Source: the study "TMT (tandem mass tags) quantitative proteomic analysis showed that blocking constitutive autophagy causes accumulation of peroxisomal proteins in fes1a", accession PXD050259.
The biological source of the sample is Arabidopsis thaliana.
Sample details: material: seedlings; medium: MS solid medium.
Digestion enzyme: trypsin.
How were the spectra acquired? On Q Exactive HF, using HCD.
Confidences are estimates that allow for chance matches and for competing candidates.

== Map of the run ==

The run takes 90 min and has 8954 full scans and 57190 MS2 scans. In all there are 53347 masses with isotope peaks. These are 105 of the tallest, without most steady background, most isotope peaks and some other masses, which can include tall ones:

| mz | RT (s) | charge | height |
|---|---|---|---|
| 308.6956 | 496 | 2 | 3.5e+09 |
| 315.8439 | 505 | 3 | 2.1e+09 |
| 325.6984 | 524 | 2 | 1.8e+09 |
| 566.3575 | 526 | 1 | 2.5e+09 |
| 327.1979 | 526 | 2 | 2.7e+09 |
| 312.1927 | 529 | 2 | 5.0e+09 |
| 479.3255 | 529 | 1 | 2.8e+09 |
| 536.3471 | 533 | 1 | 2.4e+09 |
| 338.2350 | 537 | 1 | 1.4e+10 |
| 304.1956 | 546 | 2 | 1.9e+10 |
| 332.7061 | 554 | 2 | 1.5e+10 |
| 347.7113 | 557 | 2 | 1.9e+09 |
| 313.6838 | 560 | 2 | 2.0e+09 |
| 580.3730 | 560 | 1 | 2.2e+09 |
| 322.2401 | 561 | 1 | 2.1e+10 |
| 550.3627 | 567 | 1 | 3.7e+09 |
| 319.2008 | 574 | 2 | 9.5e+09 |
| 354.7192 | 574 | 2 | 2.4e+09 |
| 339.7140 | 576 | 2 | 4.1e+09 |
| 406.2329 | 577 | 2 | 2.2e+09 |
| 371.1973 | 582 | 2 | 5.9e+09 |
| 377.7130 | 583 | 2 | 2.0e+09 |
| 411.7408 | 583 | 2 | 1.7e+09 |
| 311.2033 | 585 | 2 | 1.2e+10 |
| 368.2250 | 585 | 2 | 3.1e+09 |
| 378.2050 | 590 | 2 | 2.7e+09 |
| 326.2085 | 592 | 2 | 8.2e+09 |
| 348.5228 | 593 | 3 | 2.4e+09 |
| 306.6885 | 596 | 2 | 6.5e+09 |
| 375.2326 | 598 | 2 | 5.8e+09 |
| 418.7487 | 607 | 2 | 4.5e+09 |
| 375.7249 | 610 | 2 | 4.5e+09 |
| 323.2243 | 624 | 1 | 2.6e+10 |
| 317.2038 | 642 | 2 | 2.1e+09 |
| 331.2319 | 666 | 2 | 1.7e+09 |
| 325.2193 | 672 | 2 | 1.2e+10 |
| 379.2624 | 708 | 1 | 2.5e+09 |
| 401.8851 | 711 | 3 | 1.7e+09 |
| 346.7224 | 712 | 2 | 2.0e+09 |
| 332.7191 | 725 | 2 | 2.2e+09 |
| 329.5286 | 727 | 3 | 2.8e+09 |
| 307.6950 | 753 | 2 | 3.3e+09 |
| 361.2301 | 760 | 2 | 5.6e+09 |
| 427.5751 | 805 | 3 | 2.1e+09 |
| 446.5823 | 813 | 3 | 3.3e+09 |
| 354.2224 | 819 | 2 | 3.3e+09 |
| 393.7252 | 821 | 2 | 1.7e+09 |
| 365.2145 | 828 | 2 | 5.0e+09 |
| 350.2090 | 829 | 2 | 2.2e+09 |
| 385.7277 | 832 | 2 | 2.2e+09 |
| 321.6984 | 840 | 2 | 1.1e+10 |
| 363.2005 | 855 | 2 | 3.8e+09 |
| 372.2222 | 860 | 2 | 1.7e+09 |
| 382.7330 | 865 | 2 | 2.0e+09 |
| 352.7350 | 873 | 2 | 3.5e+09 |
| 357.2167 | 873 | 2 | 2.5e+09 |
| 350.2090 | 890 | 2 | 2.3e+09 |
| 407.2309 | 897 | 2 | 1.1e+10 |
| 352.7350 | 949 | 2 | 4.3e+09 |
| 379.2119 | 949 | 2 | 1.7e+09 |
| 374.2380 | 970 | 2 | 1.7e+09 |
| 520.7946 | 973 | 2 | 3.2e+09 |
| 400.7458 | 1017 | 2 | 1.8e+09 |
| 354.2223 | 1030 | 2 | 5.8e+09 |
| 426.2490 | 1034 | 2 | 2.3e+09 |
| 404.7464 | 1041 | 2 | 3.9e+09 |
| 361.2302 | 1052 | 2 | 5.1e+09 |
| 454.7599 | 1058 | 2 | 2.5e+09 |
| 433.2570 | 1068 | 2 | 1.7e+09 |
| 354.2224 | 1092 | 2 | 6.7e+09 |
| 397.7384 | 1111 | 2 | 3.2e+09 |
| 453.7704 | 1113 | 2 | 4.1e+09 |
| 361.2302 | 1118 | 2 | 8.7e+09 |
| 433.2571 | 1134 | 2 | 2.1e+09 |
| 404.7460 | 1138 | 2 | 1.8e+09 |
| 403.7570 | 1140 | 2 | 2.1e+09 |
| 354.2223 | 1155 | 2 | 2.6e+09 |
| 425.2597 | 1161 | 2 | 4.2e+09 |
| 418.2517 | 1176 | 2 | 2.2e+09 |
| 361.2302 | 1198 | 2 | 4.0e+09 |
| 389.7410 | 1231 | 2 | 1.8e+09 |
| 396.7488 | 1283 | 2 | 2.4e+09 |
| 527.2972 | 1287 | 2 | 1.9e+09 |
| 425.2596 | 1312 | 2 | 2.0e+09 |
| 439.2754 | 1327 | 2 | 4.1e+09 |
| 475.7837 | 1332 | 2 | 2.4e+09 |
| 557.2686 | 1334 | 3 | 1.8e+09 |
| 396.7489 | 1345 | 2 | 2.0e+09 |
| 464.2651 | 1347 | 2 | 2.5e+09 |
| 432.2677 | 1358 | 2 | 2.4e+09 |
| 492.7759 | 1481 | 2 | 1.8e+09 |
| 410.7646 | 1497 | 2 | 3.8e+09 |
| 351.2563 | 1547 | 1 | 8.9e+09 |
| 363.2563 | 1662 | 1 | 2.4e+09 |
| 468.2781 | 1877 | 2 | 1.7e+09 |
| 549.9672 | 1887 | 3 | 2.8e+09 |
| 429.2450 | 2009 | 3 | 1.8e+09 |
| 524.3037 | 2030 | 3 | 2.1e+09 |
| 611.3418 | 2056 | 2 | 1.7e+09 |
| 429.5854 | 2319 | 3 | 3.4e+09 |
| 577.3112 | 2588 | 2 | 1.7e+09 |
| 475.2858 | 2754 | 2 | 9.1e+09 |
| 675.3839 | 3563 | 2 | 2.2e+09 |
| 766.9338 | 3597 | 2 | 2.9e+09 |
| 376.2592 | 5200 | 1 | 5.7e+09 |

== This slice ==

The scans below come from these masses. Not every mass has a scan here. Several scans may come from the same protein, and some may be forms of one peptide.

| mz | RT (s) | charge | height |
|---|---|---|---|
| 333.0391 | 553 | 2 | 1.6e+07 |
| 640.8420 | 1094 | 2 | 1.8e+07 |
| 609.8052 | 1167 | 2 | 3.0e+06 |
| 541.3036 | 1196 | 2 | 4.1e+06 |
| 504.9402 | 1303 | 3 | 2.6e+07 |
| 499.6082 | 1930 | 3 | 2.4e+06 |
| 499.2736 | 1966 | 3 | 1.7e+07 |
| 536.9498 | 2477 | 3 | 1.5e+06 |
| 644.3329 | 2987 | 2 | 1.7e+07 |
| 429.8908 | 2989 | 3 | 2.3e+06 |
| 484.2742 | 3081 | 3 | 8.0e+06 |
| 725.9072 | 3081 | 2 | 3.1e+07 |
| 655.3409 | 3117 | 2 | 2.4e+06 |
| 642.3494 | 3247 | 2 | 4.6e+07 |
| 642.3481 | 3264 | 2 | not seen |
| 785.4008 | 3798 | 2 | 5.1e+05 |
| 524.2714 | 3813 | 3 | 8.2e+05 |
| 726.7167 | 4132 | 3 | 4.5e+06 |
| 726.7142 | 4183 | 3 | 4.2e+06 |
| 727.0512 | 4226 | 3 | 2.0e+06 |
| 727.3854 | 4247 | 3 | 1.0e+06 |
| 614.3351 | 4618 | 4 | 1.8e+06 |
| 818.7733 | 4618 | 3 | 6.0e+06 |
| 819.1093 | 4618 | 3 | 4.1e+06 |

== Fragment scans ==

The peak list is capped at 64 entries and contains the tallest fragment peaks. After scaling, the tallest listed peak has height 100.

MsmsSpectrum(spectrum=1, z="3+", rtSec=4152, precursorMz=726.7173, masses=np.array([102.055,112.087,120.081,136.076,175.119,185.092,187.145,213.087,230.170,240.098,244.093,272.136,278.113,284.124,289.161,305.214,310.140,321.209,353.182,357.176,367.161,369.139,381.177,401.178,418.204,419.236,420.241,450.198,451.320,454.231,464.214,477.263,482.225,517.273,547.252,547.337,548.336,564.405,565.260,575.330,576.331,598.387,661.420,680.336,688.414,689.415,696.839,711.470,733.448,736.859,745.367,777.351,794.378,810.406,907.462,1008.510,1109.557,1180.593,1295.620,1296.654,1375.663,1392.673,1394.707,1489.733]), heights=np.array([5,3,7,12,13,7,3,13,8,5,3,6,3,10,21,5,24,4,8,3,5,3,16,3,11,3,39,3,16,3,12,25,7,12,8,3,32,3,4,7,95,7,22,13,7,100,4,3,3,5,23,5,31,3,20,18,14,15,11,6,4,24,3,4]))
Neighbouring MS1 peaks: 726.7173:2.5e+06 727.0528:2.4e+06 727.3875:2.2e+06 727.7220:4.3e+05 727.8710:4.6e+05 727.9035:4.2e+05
Peptide call: (+304.21)-N(+0.98)GVIPPDATTLNYVENR
Match probability: 0.99
From: 3-isopropylmalate dehydratase large subunit, chloroplastic (IIL1, Q94AR8)
Peak assignments: 175.119 y1; 289.161 y2; 418.204 y3; 517.273 y4; 680.336 y5; 794.378 y6; 907.462 y7; 454.231 y7^2+; 1008.510 y8; 1109.557 y9; 1180.593 y10; 1295.620 y11; 1392.673 y12; 696.839 y12^2+; 1489.733 y13; 745.367 y13^2+; 420.241 b1; 477.263 b2; 576.331 b3; 689.415 b4; 272.136 y2-NH3; 401.178 y3-NH3; 777.351 y6-NH3; 736.859 y13-NH3^2+; 548.336 a3; 661.420 a4; 185.092 internal-PD-CO; 213.087 internal-PD; 244.093 internal-EN; 278.113 internal-NY; 284.124 internal-PDA; 310.140 internal-PPD; 381.177 internal-PPDA; 482.225 internal-PPDAT; 102.055 imm E; 112.087 imm R-NH3; 136.076 imm Y; 305.214 intact tag

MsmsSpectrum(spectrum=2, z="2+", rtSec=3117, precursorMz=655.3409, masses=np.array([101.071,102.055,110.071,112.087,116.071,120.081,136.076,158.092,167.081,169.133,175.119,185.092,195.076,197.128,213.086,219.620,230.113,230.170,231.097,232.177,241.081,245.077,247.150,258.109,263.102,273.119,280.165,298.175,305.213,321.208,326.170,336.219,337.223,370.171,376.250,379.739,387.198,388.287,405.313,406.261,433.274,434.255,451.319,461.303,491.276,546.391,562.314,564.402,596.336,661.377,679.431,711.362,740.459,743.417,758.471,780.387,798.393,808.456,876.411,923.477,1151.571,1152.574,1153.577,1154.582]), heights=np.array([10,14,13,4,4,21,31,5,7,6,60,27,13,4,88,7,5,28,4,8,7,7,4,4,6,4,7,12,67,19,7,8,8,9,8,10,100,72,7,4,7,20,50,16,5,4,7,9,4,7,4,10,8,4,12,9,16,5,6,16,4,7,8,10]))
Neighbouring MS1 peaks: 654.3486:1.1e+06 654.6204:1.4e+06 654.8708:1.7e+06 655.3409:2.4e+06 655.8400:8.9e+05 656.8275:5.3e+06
Peptide call: (+304.21)-EGLGFDPDR
Match probability: 0.99
From: Protein MOS2 (MOS2, Q9C801)
Peak assignments: 175.119 y1; 387.198 y3; 876.411 y8; 434.255 b1; 491.276 b2; 661.377 b4; 808.456 b5; 923.477 b6; 158.092 y1-NH3; 273.119 y2-NH3; 370.171 y3-NH3; 406.261 a1; 102.055 imm E; 112.087 imm R-NH3; 120.081 imm F; 305.213 intact tag

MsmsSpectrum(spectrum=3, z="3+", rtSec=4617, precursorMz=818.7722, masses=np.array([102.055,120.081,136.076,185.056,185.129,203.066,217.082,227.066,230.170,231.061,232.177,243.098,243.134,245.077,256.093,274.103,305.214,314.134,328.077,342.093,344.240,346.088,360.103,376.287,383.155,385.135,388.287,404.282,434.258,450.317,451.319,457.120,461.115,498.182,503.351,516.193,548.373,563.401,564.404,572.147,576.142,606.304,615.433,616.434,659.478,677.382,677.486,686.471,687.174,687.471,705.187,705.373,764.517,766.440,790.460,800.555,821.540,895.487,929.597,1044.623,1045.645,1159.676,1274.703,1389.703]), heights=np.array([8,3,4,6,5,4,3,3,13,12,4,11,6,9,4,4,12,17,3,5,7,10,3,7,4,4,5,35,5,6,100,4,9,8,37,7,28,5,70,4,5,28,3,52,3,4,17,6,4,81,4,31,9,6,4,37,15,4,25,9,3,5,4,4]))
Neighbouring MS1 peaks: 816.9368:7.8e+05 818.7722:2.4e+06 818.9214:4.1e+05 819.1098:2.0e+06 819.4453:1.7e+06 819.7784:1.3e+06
Peptide call: (+304.21)-VVLALEDDDDDEGSLIK(+304.21)
Match probability: 0.99
From: 5-oxoprolinase 1 (OXP1, Q9FIZ7)
Peak assignments: 451.319 y1; 564.404 y2; 677.486 y3; 764.517 y4; 821.540 y5; 404.282 b1; 503.351 b2; 616.434 b3; 687.471 b4; 800.555 b5; 929.597 b6; 1044.623 b7; 1389.703 b10; 659.478 y3-H2O; 376.287 a1; 185.129 internal-LA; 203.066 internal-DD-CO; 217.082 internal-ED-CO; 227.066 internal-ED-H2O; 231.061 internal-DD; 243.134 internal-LE; 245.077 internal-ED; 256.093 internal-EGS-H2O; 274.103 internal-EGS; 342.093 internal-EDD-H2O; 346.088 internal-DDD; 360.103 internal-EDD; 461.115 internal-DDDD; 102.055 imm E; 305.214 intact tag

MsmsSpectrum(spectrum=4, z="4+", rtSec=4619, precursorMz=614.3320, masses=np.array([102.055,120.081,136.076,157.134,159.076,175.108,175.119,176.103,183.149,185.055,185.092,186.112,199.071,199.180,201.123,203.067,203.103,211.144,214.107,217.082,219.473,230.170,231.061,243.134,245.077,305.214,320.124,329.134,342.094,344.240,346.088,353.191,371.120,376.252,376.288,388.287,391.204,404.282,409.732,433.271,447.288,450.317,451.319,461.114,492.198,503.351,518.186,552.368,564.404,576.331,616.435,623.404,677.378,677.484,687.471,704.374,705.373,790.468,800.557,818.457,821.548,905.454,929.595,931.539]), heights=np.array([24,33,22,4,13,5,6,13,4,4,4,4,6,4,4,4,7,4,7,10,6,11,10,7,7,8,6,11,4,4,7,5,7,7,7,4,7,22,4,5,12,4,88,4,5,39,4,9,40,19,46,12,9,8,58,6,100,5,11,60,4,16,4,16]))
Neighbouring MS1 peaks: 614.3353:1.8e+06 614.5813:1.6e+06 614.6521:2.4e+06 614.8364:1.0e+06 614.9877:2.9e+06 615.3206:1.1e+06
Same neutral mass as scan 3, at another charge and at about the same time. Shared peaks include that scan's b3, b4, b5, b6, y1, y2, y3 and y5.
Peptide call: (+304.21)-VVLALEDDDDDEGSLIK(+304.21)
Match probability: 0.99
From: 5-oxoprolinase 1 (OXP1, Q9FIZ7)
Peak assignments: 451.319 y1; 564.404 y2; 677.484 y3; 821.548 y5; 404.282 b1; 503.351 b2; 616.435 b3; 687.471 b4; 800.557 b5; 929.595 b6; 376.288 a1; 346.088 internal-DDD; 461.114 internal-DDDD; 102.055 imm E; 305.214 intact tag

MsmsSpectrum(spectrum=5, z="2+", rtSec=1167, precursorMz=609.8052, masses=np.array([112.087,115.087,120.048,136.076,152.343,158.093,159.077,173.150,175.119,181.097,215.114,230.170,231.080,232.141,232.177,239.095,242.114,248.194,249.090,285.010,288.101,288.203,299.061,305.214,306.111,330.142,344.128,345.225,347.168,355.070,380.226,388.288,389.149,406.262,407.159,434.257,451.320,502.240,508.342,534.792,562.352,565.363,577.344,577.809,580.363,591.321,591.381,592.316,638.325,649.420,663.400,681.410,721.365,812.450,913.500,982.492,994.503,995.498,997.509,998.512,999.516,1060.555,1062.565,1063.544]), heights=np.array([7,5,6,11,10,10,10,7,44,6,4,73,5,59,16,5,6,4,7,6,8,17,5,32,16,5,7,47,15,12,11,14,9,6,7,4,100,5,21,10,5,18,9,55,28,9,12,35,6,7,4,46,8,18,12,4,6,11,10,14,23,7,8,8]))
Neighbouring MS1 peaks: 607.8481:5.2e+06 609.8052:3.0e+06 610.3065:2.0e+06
Peptide call: TGM(+15.99)TMTEK(+304.21)
Match probability: 0.99
From: 3-isopropylmalate dehydratase large subunit, chloroplastic (IIL1, Q94AR8)
Peak assignments: 451.320 y1; 580.363 y2; 681.410 y3; 812.450 y4; 913.500 y5; 159.077 b2; 306.111 b3; 407.159 b4; 562.352 y2-H2O; 663.400 y3-H2O; 242.114 b3-CH4SO; 288.101 b3-H2O; 389.149 b4-H2O; 577.809 precursor-CH4SO^2+; 305.214 intact tag

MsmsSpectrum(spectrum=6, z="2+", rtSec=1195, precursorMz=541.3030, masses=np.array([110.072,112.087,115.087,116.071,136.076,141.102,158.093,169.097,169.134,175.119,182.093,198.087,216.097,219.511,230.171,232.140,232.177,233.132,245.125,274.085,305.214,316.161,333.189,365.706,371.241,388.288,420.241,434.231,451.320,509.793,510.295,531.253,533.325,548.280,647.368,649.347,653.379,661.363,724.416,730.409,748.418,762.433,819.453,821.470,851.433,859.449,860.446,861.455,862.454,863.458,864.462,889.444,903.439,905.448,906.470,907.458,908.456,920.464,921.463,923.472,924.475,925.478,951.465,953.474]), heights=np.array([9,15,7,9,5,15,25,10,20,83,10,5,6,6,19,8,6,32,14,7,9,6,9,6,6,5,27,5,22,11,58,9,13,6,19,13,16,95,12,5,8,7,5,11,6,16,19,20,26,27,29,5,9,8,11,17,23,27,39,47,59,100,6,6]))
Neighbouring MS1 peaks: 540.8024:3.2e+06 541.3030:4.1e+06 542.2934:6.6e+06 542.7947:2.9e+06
Peptide call: (+304.21)-DINTASR isolated at M+1
Match probability: 0.99
From: Protein ADP-ribosyltransferase PARP3 (PARP3, Q9FK91)
Peak assignments: 175.119 y1; 333.189 y3; 548.280 y5; 661.363 y6; 420.241 b1; 533.325 b2; 647.368 b3; 748.418 b4; 819.453 b5; 158.093 y1-NH3; 245.125 y2-NH3; 316.161 y3-NH3; 531.253 y5-NH3; 730.409 b4-H2O; 112.087 imm R-NH3; 305.214 intact tag

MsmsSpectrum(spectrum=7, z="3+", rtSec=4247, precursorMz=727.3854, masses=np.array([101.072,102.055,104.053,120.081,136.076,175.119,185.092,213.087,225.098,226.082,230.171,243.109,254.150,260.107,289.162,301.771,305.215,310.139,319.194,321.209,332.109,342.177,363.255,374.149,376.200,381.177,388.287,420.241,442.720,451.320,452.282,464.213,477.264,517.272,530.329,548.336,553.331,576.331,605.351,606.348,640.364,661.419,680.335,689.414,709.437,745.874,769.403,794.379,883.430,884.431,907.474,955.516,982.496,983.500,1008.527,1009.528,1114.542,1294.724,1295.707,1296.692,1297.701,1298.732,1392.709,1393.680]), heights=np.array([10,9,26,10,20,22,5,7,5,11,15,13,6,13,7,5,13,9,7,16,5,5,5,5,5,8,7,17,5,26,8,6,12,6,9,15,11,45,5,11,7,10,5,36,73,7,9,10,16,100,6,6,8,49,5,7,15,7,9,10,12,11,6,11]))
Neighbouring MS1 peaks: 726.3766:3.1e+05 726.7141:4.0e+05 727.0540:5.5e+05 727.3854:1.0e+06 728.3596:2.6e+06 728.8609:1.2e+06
Peptide call: (+304.21)-N(+0.98)GVIPPDATTLNYVENR isolated at M+2
Match probability: 0.75
From: 3-isopropylmalate dehydratase large subunit, chloroplastic (IIL1, Q94AR8), if the peptide is right
Peak assignments: 175.119 y1; 289.162 y2; 517.272 y4; 680.335 y5; 794.379 y6; 420.241 b1; 477.264 b2; 576.331 b3; 689.414 b4; 548.336 a3; 661.419 a4; 310.139 internal-PPD; 381.177 internal-PPDA; 102.055 imm E; 136.076 imm Y; 305.215 intact tag

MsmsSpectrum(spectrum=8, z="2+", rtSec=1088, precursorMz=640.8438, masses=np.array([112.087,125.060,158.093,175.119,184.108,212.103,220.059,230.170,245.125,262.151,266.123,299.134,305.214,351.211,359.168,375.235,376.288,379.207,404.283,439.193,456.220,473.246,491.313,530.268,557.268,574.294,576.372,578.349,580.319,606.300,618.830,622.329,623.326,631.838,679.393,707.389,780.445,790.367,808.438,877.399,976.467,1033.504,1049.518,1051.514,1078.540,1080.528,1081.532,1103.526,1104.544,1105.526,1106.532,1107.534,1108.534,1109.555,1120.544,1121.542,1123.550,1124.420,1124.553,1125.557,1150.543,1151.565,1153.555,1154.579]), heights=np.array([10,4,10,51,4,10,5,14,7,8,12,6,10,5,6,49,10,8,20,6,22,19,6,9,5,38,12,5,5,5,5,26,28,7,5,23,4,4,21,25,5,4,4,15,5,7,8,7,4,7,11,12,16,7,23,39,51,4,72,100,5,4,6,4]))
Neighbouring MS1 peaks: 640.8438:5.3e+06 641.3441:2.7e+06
Peptide call: (+304.21)-VSSETPNSR
Match probability: 0.99
From: 5-oxoprolinase 1 (OXP1, Q9FIZ7)
Peak assignments: 175.119 y1; 262.151 y2; 473.246 y4; 574.294 y5; 790.367 y7; 877.399 y8; 404.283 b1; 491.313 b2; 578.349 b3; 707.389 b4; 808.438 b5; 158.093 y1-NH3; 245.125 y2-NH3; 359.168 y3-NH3; 456.220 y4-NH3; 557.268 y5-NH3; 376.288 a1; 679.393 a4; 780.445 a5; 631.838 precursor-H2O^2+; 299.134 internal-PNS; 112.087 imm R-NH3; 305.214 intact tag

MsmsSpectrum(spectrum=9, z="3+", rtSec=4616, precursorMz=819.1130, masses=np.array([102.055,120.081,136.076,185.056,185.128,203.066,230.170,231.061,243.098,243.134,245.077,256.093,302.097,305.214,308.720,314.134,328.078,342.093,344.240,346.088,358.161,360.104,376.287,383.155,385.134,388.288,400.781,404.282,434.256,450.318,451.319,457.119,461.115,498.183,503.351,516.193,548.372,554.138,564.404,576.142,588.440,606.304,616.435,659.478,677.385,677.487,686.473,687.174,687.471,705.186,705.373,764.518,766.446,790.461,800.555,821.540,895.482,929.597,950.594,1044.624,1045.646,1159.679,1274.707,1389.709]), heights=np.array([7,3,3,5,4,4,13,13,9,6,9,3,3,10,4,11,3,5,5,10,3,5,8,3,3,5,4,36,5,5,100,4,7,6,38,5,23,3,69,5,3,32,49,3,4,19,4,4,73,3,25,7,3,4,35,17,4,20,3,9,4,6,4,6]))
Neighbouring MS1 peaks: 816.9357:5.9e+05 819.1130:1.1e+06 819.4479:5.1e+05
Peptide call: (+304.21)-VVLALEDDDDDEGSLIK(+304.21) isolated at M+1
Match probability: 0.99
From: 5-oxoprolinase 1 (OXP1, Q9FIZ7)
Peak assignments: 451.319 y1; 564.404 y2; 677.487 y3; 764.518 y4; 821.540 y5; 404.282 b1; 503.351 b2; 616.435 b3; 687.471 b4; 800.555 b5; 929.597 b6; 1044.624 b7; 1389.709 b10; 659.478 y3-H2O; 376.287 a1; 588.440 a3; 185.128 internal-LA; 203.066 internal-DD-CO; 231.061 internal-DD; 243.134 internal-LE; 245.077 internal-ED; 302.097 internal-DEG; 342.093 internal-EDD-H2O; 346.088 internal-DDD; 358.161 internal-LED; 360.104 internal-EDD; 461.115 internal-DDDD; 102.055 imm E; 305.214 intact tag

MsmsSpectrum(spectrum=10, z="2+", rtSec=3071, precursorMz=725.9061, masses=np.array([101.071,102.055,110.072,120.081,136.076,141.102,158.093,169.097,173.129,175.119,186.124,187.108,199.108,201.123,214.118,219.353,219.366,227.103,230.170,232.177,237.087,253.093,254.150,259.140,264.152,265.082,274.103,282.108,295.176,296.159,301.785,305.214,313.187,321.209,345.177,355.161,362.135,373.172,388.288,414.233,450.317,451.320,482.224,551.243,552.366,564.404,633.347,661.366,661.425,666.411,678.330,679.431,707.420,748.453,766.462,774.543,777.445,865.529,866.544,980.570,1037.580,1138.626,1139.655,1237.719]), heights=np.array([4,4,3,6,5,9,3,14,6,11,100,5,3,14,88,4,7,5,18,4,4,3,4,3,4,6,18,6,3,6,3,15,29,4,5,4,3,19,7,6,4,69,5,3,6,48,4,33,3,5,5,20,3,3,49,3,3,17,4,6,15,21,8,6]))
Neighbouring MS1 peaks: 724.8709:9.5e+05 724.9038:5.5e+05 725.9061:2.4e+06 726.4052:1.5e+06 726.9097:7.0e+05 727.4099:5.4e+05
Peptide call: NVVTGDVSDLK(+304.21)
Match probability: 0.99
From: Thioredoxin reductase 1, mitochondrial (NTR1, Q39243) (or a close relative)
Peak assignments: 451.320 y1; 564.404 y2; 679.431 y3; 766.462 y4; 865.529 y5; 1037.580 y7; 1138.626 y8; 214.118 b2; 313.187 b3; 414.233 b4; 661.425 y3-H2O; 748.453 y4-H2O; 295.176 b3-H2O; 296.159 b3-NH3; 186.124 a2; 169.097 internal-VS-H2O; 173.129 internal-VT-CO; 187.108 internal-VS; 201.123 internal-VT; 274.103 internal-TGD; 373.172 internal-VTGD; 305.214 intact tag

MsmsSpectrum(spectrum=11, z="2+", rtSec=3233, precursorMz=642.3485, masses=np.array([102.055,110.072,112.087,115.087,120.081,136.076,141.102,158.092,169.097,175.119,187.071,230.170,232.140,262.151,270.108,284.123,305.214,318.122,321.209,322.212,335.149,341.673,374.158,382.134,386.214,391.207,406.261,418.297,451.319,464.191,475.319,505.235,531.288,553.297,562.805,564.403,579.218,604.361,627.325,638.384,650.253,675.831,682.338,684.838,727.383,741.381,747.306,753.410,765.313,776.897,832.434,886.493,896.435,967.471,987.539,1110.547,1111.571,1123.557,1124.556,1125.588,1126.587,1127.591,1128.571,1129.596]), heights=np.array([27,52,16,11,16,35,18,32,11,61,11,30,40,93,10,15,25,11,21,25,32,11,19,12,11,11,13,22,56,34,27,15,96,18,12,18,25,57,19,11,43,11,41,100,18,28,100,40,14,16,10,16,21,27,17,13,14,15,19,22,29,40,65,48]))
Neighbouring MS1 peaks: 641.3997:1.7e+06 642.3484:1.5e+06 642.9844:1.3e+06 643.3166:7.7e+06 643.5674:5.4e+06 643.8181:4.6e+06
Peptide call: (+304.21)-GIYDLGEGR
Match probability: 0.99
From: Carotenoid 9,10(9',10')-cleavage dioxygenase 1 (CCD1, O65572)
Peak assignments: 175.119 y1; 232.140 y2; 531.288 y5; 475.319 b2; 638.384 b3; 753.410 b4; 158.092 y1-NH3; 102.055 imm E; 112.087 imm R-NH3; 136.076 imm Y; 305.214 intact tag
Probable second peptide in the scan: (+304.21)-IGEPGQTHEDLAASLPADEC(+57.02)R, 4+, precursor 643.32. Ions: 335.149 y2; 464.191 y3; 579.218 y4; 604.361 b3; 650.253 y5; 747.306 y6; 886.493 b6; 987.539 b7

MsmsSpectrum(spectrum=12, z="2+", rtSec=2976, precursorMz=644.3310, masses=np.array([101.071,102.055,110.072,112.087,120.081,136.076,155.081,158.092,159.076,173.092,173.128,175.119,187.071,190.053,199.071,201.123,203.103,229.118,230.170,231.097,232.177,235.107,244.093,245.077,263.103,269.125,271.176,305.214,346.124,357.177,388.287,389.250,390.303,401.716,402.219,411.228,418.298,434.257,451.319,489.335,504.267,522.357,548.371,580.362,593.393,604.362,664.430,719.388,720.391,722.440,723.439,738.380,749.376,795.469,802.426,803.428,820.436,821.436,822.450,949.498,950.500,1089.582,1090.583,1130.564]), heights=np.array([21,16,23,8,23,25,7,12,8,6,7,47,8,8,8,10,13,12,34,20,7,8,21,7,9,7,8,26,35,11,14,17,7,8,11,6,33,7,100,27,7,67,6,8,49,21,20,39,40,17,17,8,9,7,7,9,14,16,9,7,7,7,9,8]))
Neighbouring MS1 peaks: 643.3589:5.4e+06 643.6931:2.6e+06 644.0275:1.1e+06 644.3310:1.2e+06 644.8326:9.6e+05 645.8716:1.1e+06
Peptide call: TEDFMAAAK(+304.21)
Match probability: 0.99
From: 3-isopropylmalate dehydratase large subunit, chloroplastic (IIL1, Q94AR8)
Peak assignments: 451.319 y1; 522.357 y2; 593.393 y3; 664.430 y4; 795.469 y5; 231.097 b2; 346.124 b3; 203.103 a2; 102.055 imm E; 120.081 imm F; 305.214 intact tag

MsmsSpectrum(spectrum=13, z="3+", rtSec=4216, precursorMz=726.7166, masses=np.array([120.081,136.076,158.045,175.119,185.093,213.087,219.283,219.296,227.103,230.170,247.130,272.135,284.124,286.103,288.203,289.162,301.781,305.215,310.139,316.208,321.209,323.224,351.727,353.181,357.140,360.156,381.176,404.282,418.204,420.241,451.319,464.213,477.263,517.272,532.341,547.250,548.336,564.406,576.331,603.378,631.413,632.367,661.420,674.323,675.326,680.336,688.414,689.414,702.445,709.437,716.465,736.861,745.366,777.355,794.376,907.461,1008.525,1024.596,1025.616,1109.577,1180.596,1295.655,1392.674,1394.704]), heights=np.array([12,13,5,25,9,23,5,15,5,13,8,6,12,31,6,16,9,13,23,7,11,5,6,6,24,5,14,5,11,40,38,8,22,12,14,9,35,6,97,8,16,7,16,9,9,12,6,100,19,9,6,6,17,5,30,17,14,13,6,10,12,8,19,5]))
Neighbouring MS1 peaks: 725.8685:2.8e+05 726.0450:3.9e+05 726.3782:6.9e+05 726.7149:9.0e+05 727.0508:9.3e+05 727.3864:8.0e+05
The same precursor as scan 1. Shared peaks include scan 1's y3, y4, y5, y6, y7, y10, y12 and y13^2+.
Peptide call: (+304.21)-N(+0.98)GVIPPDATTLNYVENR
Match probability: 0.99
From: 3-isopropylmalate dehydratase large subunit, chloroplastic (IIL1, Q94AR8)
Peak assignments: 175.119 y1; 289.162 y2; 418.204 y3; 517.272 y4; 680.336 y5; 794.376 y6; 907.461 y7; 1180.596 y10; 1392.674 y12; 745.366 y13^2+; 420.241 b1; 477.263 b2; 576.331 b3; 689.414 b4; 272.135 y2-NH3; 777.355 y6-NH3; 548.336 a3; 661.420 a4; 185.093 internal-PD-CO; 213.087 internal-PD; 284.124 internal-PDA; 310.139 internal-PPD; 381.176 internal-PPDA; 136.076 imm Y; 305.215 intact tag

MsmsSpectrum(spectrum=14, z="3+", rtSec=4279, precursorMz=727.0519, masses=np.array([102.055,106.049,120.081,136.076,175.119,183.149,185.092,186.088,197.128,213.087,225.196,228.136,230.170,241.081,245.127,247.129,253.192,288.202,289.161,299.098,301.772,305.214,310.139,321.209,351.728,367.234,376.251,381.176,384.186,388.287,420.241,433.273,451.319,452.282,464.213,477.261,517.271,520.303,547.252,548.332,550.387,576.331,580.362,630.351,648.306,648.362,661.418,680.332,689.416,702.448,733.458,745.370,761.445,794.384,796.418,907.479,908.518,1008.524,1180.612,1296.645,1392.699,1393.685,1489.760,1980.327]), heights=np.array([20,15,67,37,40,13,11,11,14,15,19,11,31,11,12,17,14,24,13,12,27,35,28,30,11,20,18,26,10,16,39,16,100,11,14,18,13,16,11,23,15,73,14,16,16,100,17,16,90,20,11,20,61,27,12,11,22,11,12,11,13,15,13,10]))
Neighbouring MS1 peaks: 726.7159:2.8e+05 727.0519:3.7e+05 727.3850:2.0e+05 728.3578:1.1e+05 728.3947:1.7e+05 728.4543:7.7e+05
Peptide call: (+304.21)-N(+0.98)GVIPPDATTLNYVENR isolated at M+1
Match probability: 0.90
From: 3-isopropylmalate dehydratase large subunit, chloroplastic (IIL1, Q94AR8)
Peak assignments: 175.119 y1; 289.161 y2; 517.271 y4; 680.332 y5; 794.384 y6; 907.479 y7; 1008.524 y8; 1180.612 y10; 648.306 y11^2+; 1392.699 y12; 745.370 y13^2+; 420.241 b1; 477.261 b2; 576.331 b3; 689.416 b4; 548.332 a3; 661.418 a4; 310.139 internal-PPD; 367.234 internal-GVIP; 381.176 internal-PPDA; 102.055 imm E; 136.076 imm Y; 305.214 intact tag

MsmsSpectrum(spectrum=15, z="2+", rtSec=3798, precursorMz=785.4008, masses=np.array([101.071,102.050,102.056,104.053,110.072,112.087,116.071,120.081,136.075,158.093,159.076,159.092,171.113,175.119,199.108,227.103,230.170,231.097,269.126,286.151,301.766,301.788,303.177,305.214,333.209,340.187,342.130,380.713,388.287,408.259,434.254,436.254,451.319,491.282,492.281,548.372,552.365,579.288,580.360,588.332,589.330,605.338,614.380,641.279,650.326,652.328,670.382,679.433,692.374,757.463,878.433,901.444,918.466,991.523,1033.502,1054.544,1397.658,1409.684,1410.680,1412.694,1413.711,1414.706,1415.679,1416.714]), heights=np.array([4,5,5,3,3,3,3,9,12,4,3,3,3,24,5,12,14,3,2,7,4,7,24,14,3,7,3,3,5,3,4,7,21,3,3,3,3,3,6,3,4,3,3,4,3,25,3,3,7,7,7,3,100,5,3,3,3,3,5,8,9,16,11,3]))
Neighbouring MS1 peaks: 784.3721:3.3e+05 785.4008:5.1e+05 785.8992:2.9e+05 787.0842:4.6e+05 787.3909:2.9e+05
Peptide call: (+304.21)-MTDPEIFEQR
Match probability: 0.99
From: 5-oxoprolinase 1 (OXP1, Q9FIZ7)
Peak assignments: 175.119 y1; 303.177 y2; 579.288 y4; 692.374 y5; 918.466 y7; 1033.502 y8; 436.254 b1; 652.328 b3; 878.433 b5; 991.523 b6; 158.093 y1-NH3; 286.151 y2-NH3; 901.444 y7-NH3; 408.259 a1; 199.108 internal-PE-CO; 227.103 internal-PE; 340.187 internal-PEI; 342.130 internal-DPE; 101.071 imm Q; 102.056 imm E; 104.053 imm M; 112.087 imm R-NH3; 120.081 imm F; 305.214 intact tag

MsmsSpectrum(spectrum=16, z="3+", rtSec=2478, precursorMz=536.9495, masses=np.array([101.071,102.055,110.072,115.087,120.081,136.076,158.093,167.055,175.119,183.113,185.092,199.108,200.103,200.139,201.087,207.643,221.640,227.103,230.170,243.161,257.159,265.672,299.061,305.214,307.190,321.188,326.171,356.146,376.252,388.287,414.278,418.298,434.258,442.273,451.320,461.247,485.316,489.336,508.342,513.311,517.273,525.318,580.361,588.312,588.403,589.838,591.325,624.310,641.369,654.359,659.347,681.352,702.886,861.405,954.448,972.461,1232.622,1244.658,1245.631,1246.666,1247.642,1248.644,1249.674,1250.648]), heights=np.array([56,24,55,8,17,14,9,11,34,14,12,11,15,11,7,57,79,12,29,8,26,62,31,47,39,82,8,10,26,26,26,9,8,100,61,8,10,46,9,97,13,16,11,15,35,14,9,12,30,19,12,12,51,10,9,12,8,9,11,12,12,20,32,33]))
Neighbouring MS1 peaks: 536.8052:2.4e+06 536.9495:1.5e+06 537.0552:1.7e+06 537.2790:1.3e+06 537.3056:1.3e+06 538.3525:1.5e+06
Peptide call: (+304.21)-AIVC(+57.02)SDAAAEAAR
Match probability: 0.90
From: Protein ADP-ribosyltransferase PARP3 (PARP3, Q9FK91)
Peak assignments: 175.119 y1; 517.273 y5; 588.312 y6; 659.347 y7; 861.405 y9; 376.252 b1; 489.336 b2; 588.403 b3; 158.093 y1-NH3; 102.055 imm E; 305.214 intact tag

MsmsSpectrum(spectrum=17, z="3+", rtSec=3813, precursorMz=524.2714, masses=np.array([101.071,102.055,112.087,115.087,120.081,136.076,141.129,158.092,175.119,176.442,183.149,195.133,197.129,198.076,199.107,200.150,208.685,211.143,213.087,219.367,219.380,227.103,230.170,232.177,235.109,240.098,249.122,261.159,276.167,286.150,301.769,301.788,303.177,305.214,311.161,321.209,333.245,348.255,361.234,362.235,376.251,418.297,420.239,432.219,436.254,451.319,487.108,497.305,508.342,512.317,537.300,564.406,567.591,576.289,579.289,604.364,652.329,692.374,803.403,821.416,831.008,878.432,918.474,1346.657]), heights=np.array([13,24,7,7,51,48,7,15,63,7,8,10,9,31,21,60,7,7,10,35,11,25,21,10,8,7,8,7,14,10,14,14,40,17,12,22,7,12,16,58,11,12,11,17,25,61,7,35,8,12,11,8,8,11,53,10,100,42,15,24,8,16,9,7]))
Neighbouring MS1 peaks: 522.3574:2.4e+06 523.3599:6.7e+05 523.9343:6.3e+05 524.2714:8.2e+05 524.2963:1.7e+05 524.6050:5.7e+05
Peptide call: (+304.21)-MTDPEIFEQR isolated at M+1
Match probability: 0.99
From: 5-oxoprolinase 1 (OXP1, Q9FIZ7)
Peak assignments: 175.119 y1; 303.177 y2; 432.219 y3; 579.289 y4; 692.374 y5; 821.416 y6; 918.474 y7; 436.254 b1; 537.300 b2; 652.329 b3; 878.432 b5; 158.092 y1-NH3; 286.150 y2-NH3; 803.403 y6-H2O; 101.071 imm Q; 102.055 imm E; 112.087 imm R-NH3; 120.081 imm F; 305.214 intact tag

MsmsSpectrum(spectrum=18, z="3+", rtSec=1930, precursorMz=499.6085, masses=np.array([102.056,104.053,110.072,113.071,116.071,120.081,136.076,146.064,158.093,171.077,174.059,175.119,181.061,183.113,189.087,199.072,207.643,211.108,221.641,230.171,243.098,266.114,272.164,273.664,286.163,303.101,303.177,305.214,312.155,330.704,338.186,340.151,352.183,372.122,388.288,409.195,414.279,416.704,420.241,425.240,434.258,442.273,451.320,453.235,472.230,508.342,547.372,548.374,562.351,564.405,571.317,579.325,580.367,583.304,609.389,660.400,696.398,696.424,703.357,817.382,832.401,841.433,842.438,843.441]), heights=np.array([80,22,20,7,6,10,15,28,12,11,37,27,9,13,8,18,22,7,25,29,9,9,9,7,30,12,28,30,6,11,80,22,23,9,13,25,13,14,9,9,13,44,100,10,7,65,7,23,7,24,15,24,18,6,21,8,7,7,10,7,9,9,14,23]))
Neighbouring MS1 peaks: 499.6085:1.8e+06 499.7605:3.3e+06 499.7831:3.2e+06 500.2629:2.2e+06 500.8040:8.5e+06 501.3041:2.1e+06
Peptide call: (+304.21)-HEMDVEK(+304.21) isolated at M+1
Match probability: 0.95
From: 5-oxoprolinase 1 (OXP1, Q9FIZ7)
Peak assignments: 451.320 y1; 580.367 y2; 352.183 y6^3+; 442.273 b1; 221.641 b1^2+; 571.317 b2; 286.163 b2^2+; 817.382 b4; 409.195 b4^2+; 562.351 y2-H2O; 414.279 a1; 102.056 imm E; 104.053 imm M; 110.072 imm H; 305.214 intact tag

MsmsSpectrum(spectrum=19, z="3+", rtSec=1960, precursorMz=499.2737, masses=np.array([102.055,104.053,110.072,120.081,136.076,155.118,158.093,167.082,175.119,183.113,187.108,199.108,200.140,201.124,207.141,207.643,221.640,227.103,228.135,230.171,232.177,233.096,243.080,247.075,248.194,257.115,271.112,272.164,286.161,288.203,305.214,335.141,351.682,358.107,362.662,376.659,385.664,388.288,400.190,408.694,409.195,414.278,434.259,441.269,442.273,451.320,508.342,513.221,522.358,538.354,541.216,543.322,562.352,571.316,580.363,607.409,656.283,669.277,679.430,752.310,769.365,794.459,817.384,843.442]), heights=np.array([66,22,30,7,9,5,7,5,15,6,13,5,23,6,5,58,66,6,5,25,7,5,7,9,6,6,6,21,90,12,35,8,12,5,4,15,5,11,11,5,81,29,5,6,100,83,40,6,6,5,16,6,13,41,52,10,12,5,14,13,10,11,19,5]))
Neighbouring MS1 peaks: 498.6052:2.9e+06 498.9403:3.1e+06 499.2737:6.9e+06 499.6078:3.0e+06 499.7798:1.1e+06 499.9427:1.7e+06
Peptide call: (+304.21)-HEMDVEK(+304.21)
Match probability: 0.99
From: 5-oxoprolinase 1 (OXP1, Q9FIZ7)
Peak assignments: 451.320 y1; 580.363 y2; 679.430 y3; 794.459 y4; 442.273 b1; 221.640 b1^2+; 571.316 b2; 286.161 b2^2+; 351.682 b3^2+; 817.384 b4; 409.195 b4^2+; 562.352 y2-H2O; 400.190 b4-H2O^2+; 414.278 a1; 543.322 a2; 247.075 internal-MD; 102.055 imm E; 104.053 imm M; 110.072 imm H; 305.214 intact tag

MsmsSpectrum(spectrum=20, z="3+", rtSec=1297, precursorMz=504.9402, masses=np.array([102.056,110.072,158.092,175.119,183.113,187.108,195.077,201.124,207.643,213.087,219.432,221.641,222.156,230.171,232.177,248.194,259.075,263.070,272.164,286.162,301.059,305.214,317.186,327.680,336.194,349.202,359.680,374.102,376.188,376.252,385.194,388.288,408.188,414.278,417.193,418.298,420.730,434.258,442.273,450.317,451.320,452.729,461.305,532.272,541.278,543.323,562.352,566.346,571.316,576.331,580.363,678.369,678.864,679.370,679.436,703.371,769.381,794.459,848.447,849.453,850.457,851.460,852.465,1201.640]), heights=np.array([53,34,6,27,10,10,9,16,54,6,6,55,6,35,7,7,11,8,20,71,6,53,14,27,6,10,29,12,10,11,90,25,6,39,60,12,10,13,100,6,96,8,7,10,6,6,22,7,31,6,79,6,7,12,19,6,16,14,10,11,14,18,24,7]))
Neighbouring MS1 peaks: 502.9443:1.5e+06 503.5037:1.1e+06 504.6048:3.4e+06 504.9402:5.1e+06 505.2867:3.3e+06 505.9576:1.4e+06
Peptide call: (+304.21)-HEM(+15.99)DVEK(+304.21) isolated at M+1
Match probability: 0.99
From: 5-oxoprolinase 1 (OXP1, Q9FIZ7)
Peak assignments: 451.320 y1; 580.363 y2; 679.436 y3; 794.459 y4; 442.273 b1; 221.641 b1^2+; 571.316 b2; 286.162 b2^2+; 359.680 b3^2+; 417.193 b4^2+; 562.352 y2-H2O; 769.381 b4-CH4SO; 408.188 b4-H2O^2+; 414.278 a1; 543.323 a2; 263.070 internal-M(+15.99)D; 102.056 imm E; 110.072 imm H; 305.214 intact tag

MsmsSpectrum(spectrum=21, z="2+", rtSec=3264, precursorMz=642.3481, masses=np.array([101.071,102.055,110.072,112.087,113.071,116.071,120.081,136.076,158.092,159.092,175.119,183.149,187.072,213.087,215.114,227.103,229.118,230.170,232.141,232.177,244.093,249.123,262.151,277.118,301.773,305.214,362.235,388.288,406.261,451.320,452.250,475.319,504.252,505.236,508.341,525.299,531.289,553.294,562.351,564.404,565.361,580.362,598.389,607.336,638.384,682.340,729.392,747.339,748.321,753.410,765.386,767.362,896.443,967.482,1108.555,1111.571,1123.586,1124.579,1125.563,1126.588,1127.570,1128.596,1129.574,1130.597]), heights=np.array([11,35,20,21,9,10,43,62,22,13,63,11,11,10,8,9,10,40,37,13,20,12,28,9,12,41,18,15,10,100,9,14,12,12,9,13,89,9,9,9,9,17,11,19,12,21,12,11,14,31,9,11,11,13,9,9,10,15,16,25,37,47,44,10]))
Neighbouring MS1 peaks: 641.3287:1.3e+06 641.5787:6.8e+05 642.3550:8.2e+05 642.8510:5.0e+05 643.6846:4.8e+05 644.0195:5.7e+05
Same precursor as scan 11. Shared peaks include scan 11's b2, b3, b4, y1, y2 and y5.
Peptide call: (+304.21)-GIYDLGEGR
Match probability: 0.99
From: Carotenoid 9,10(9',10')-cleavage dioxygenase 1 (CCD1, O65572)
Peak assignments: 175.119 y1; 232.141 y2; 531.289 y5; 362.235 b1; 475.319 b2; 638.384 b3; 753.410 b4; 158.092 y1-NH3; 215.114 y2-NH3; 244.093 internal-GEG; 102.055 imm E; 112.087 imm R-NH3; 136.076 imm Y; 305.214 intact tag

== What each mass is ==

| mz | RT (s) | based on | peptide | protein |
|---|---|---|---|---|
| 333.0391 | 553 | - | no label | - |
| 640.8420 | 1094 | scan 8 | (+304.21)-VSSETPNSR | OXP1 |
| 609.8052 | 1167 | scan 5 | TGM(+15.99)TMTEK(+304.21) | IIL1 |
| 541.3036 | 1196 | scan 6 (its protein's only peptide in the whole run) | (+304.21)-DINTASR isolated at M+1 | PARP3 (rests on one peptide) |
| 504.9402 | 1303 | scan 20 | (+304.21)-HEM(+15.99)DVEK(+304.21) isolated at M+1 | OXP1 |
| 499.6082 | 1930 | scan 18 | (+304.21)-HEMDVEK(+304.21) isolated at M+1 | OXP1 |
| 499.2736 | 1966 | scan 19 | (+304.21)-HEMDVEK(+304.21) | OXP1 |
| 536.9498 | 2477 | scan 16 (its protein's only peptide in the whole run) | (+304.21)-AIVC(+57.02)SDAAAEAAR | PARP3 (rests on one peptide) |
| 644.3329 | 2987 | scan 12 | TEDFMAAAK(+304.21) | IIL1 |
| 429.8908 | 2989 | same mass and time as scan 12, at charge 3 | TEDFMAAAK(+304.21) | IIL1 |
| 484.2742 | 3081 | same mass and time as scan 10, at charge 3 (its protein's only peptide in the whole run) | NVVTGDVSDLK(+304.21) | NTR1 (or a close relative) (rests on one peptide) |
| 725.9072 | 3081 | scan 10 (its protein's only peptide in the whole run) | NVVTGDVSDLK(+304.21) | NTR1 (or a close relative) (rests on one peptide) |
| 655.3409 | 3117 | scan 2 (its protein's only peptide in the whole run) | (+304.21)-EGLGFDPDR | MOS2 (rests on one peptide) |
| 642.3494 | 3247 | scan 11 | (+304.21)-GIYDLGEGR | CCD1 |
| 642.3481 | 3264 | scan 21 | (+304.21)-GIYDLGEGR | CCD1 |
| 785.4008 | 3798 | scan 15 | (+304.21)-MTDPEIFEQR | OXP1 |
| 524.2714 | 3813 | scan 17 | (+304.21)-MTDPEIFEQR isolated at M+1 | OXP1 |
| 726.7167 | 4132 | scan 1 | (+304.21)-N(+0.98)GVIPPDATTLNYVENR | IIL1 |
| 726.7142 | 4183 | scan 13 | (+304.21)-N(+0.98)GVIPPDATTLNYVENR | IIL1 |
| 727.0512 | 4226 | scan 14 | (+304.21)-N(+0.98)GVIPPDATTLNYVENR isolated at M+1 | IIL1 |
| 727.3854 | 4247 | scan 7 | (+304.21)-N(+0.98)GVIPPDATTLNYVENR isolated at M+2 (uncertain) | IIL1, if the peptide is right |
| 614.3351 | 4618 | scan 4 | (+304.21)-VVLALEDDDDDEGSLIK(+304.21) | OXP1 |
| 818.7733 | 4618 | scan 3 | (+304.21)-VVLALEDDDDDEGSLIK(+304.21) | OXP1 |
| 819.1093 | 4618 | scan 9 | (+304.21)-VVLALEDDDDDEGSLIK(+304.21) isolated at M+1 | OXP1 |

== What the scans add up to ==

- Scans 1, 5, 12, 13 and 14: 3 peptides of 3-isopropylmalate dehydratase large subunit, chloroplastic (IIL1, Q94AR8). These scans cover residues 65-72, 301-317 and 381-389 of its 509 residues. Scan 7 may belong here too.
- Scans 3, 4, 8, 9, 15, 17, 18, 19 and 20: 4 peptides of 5-oxoprolinase 1 (OXP1, Q9FIZ7). These scans cover residues 142-158, 204-210, 978-986 and 1154-1163 of its 1266 residues.
- Scans 6 and 16: 2 peptides of Protein ADP-ribosyltransferase PARP3 (PARP3, Q9FK91). These scans cover residues 559-565 and 685-697 of its 814 residues.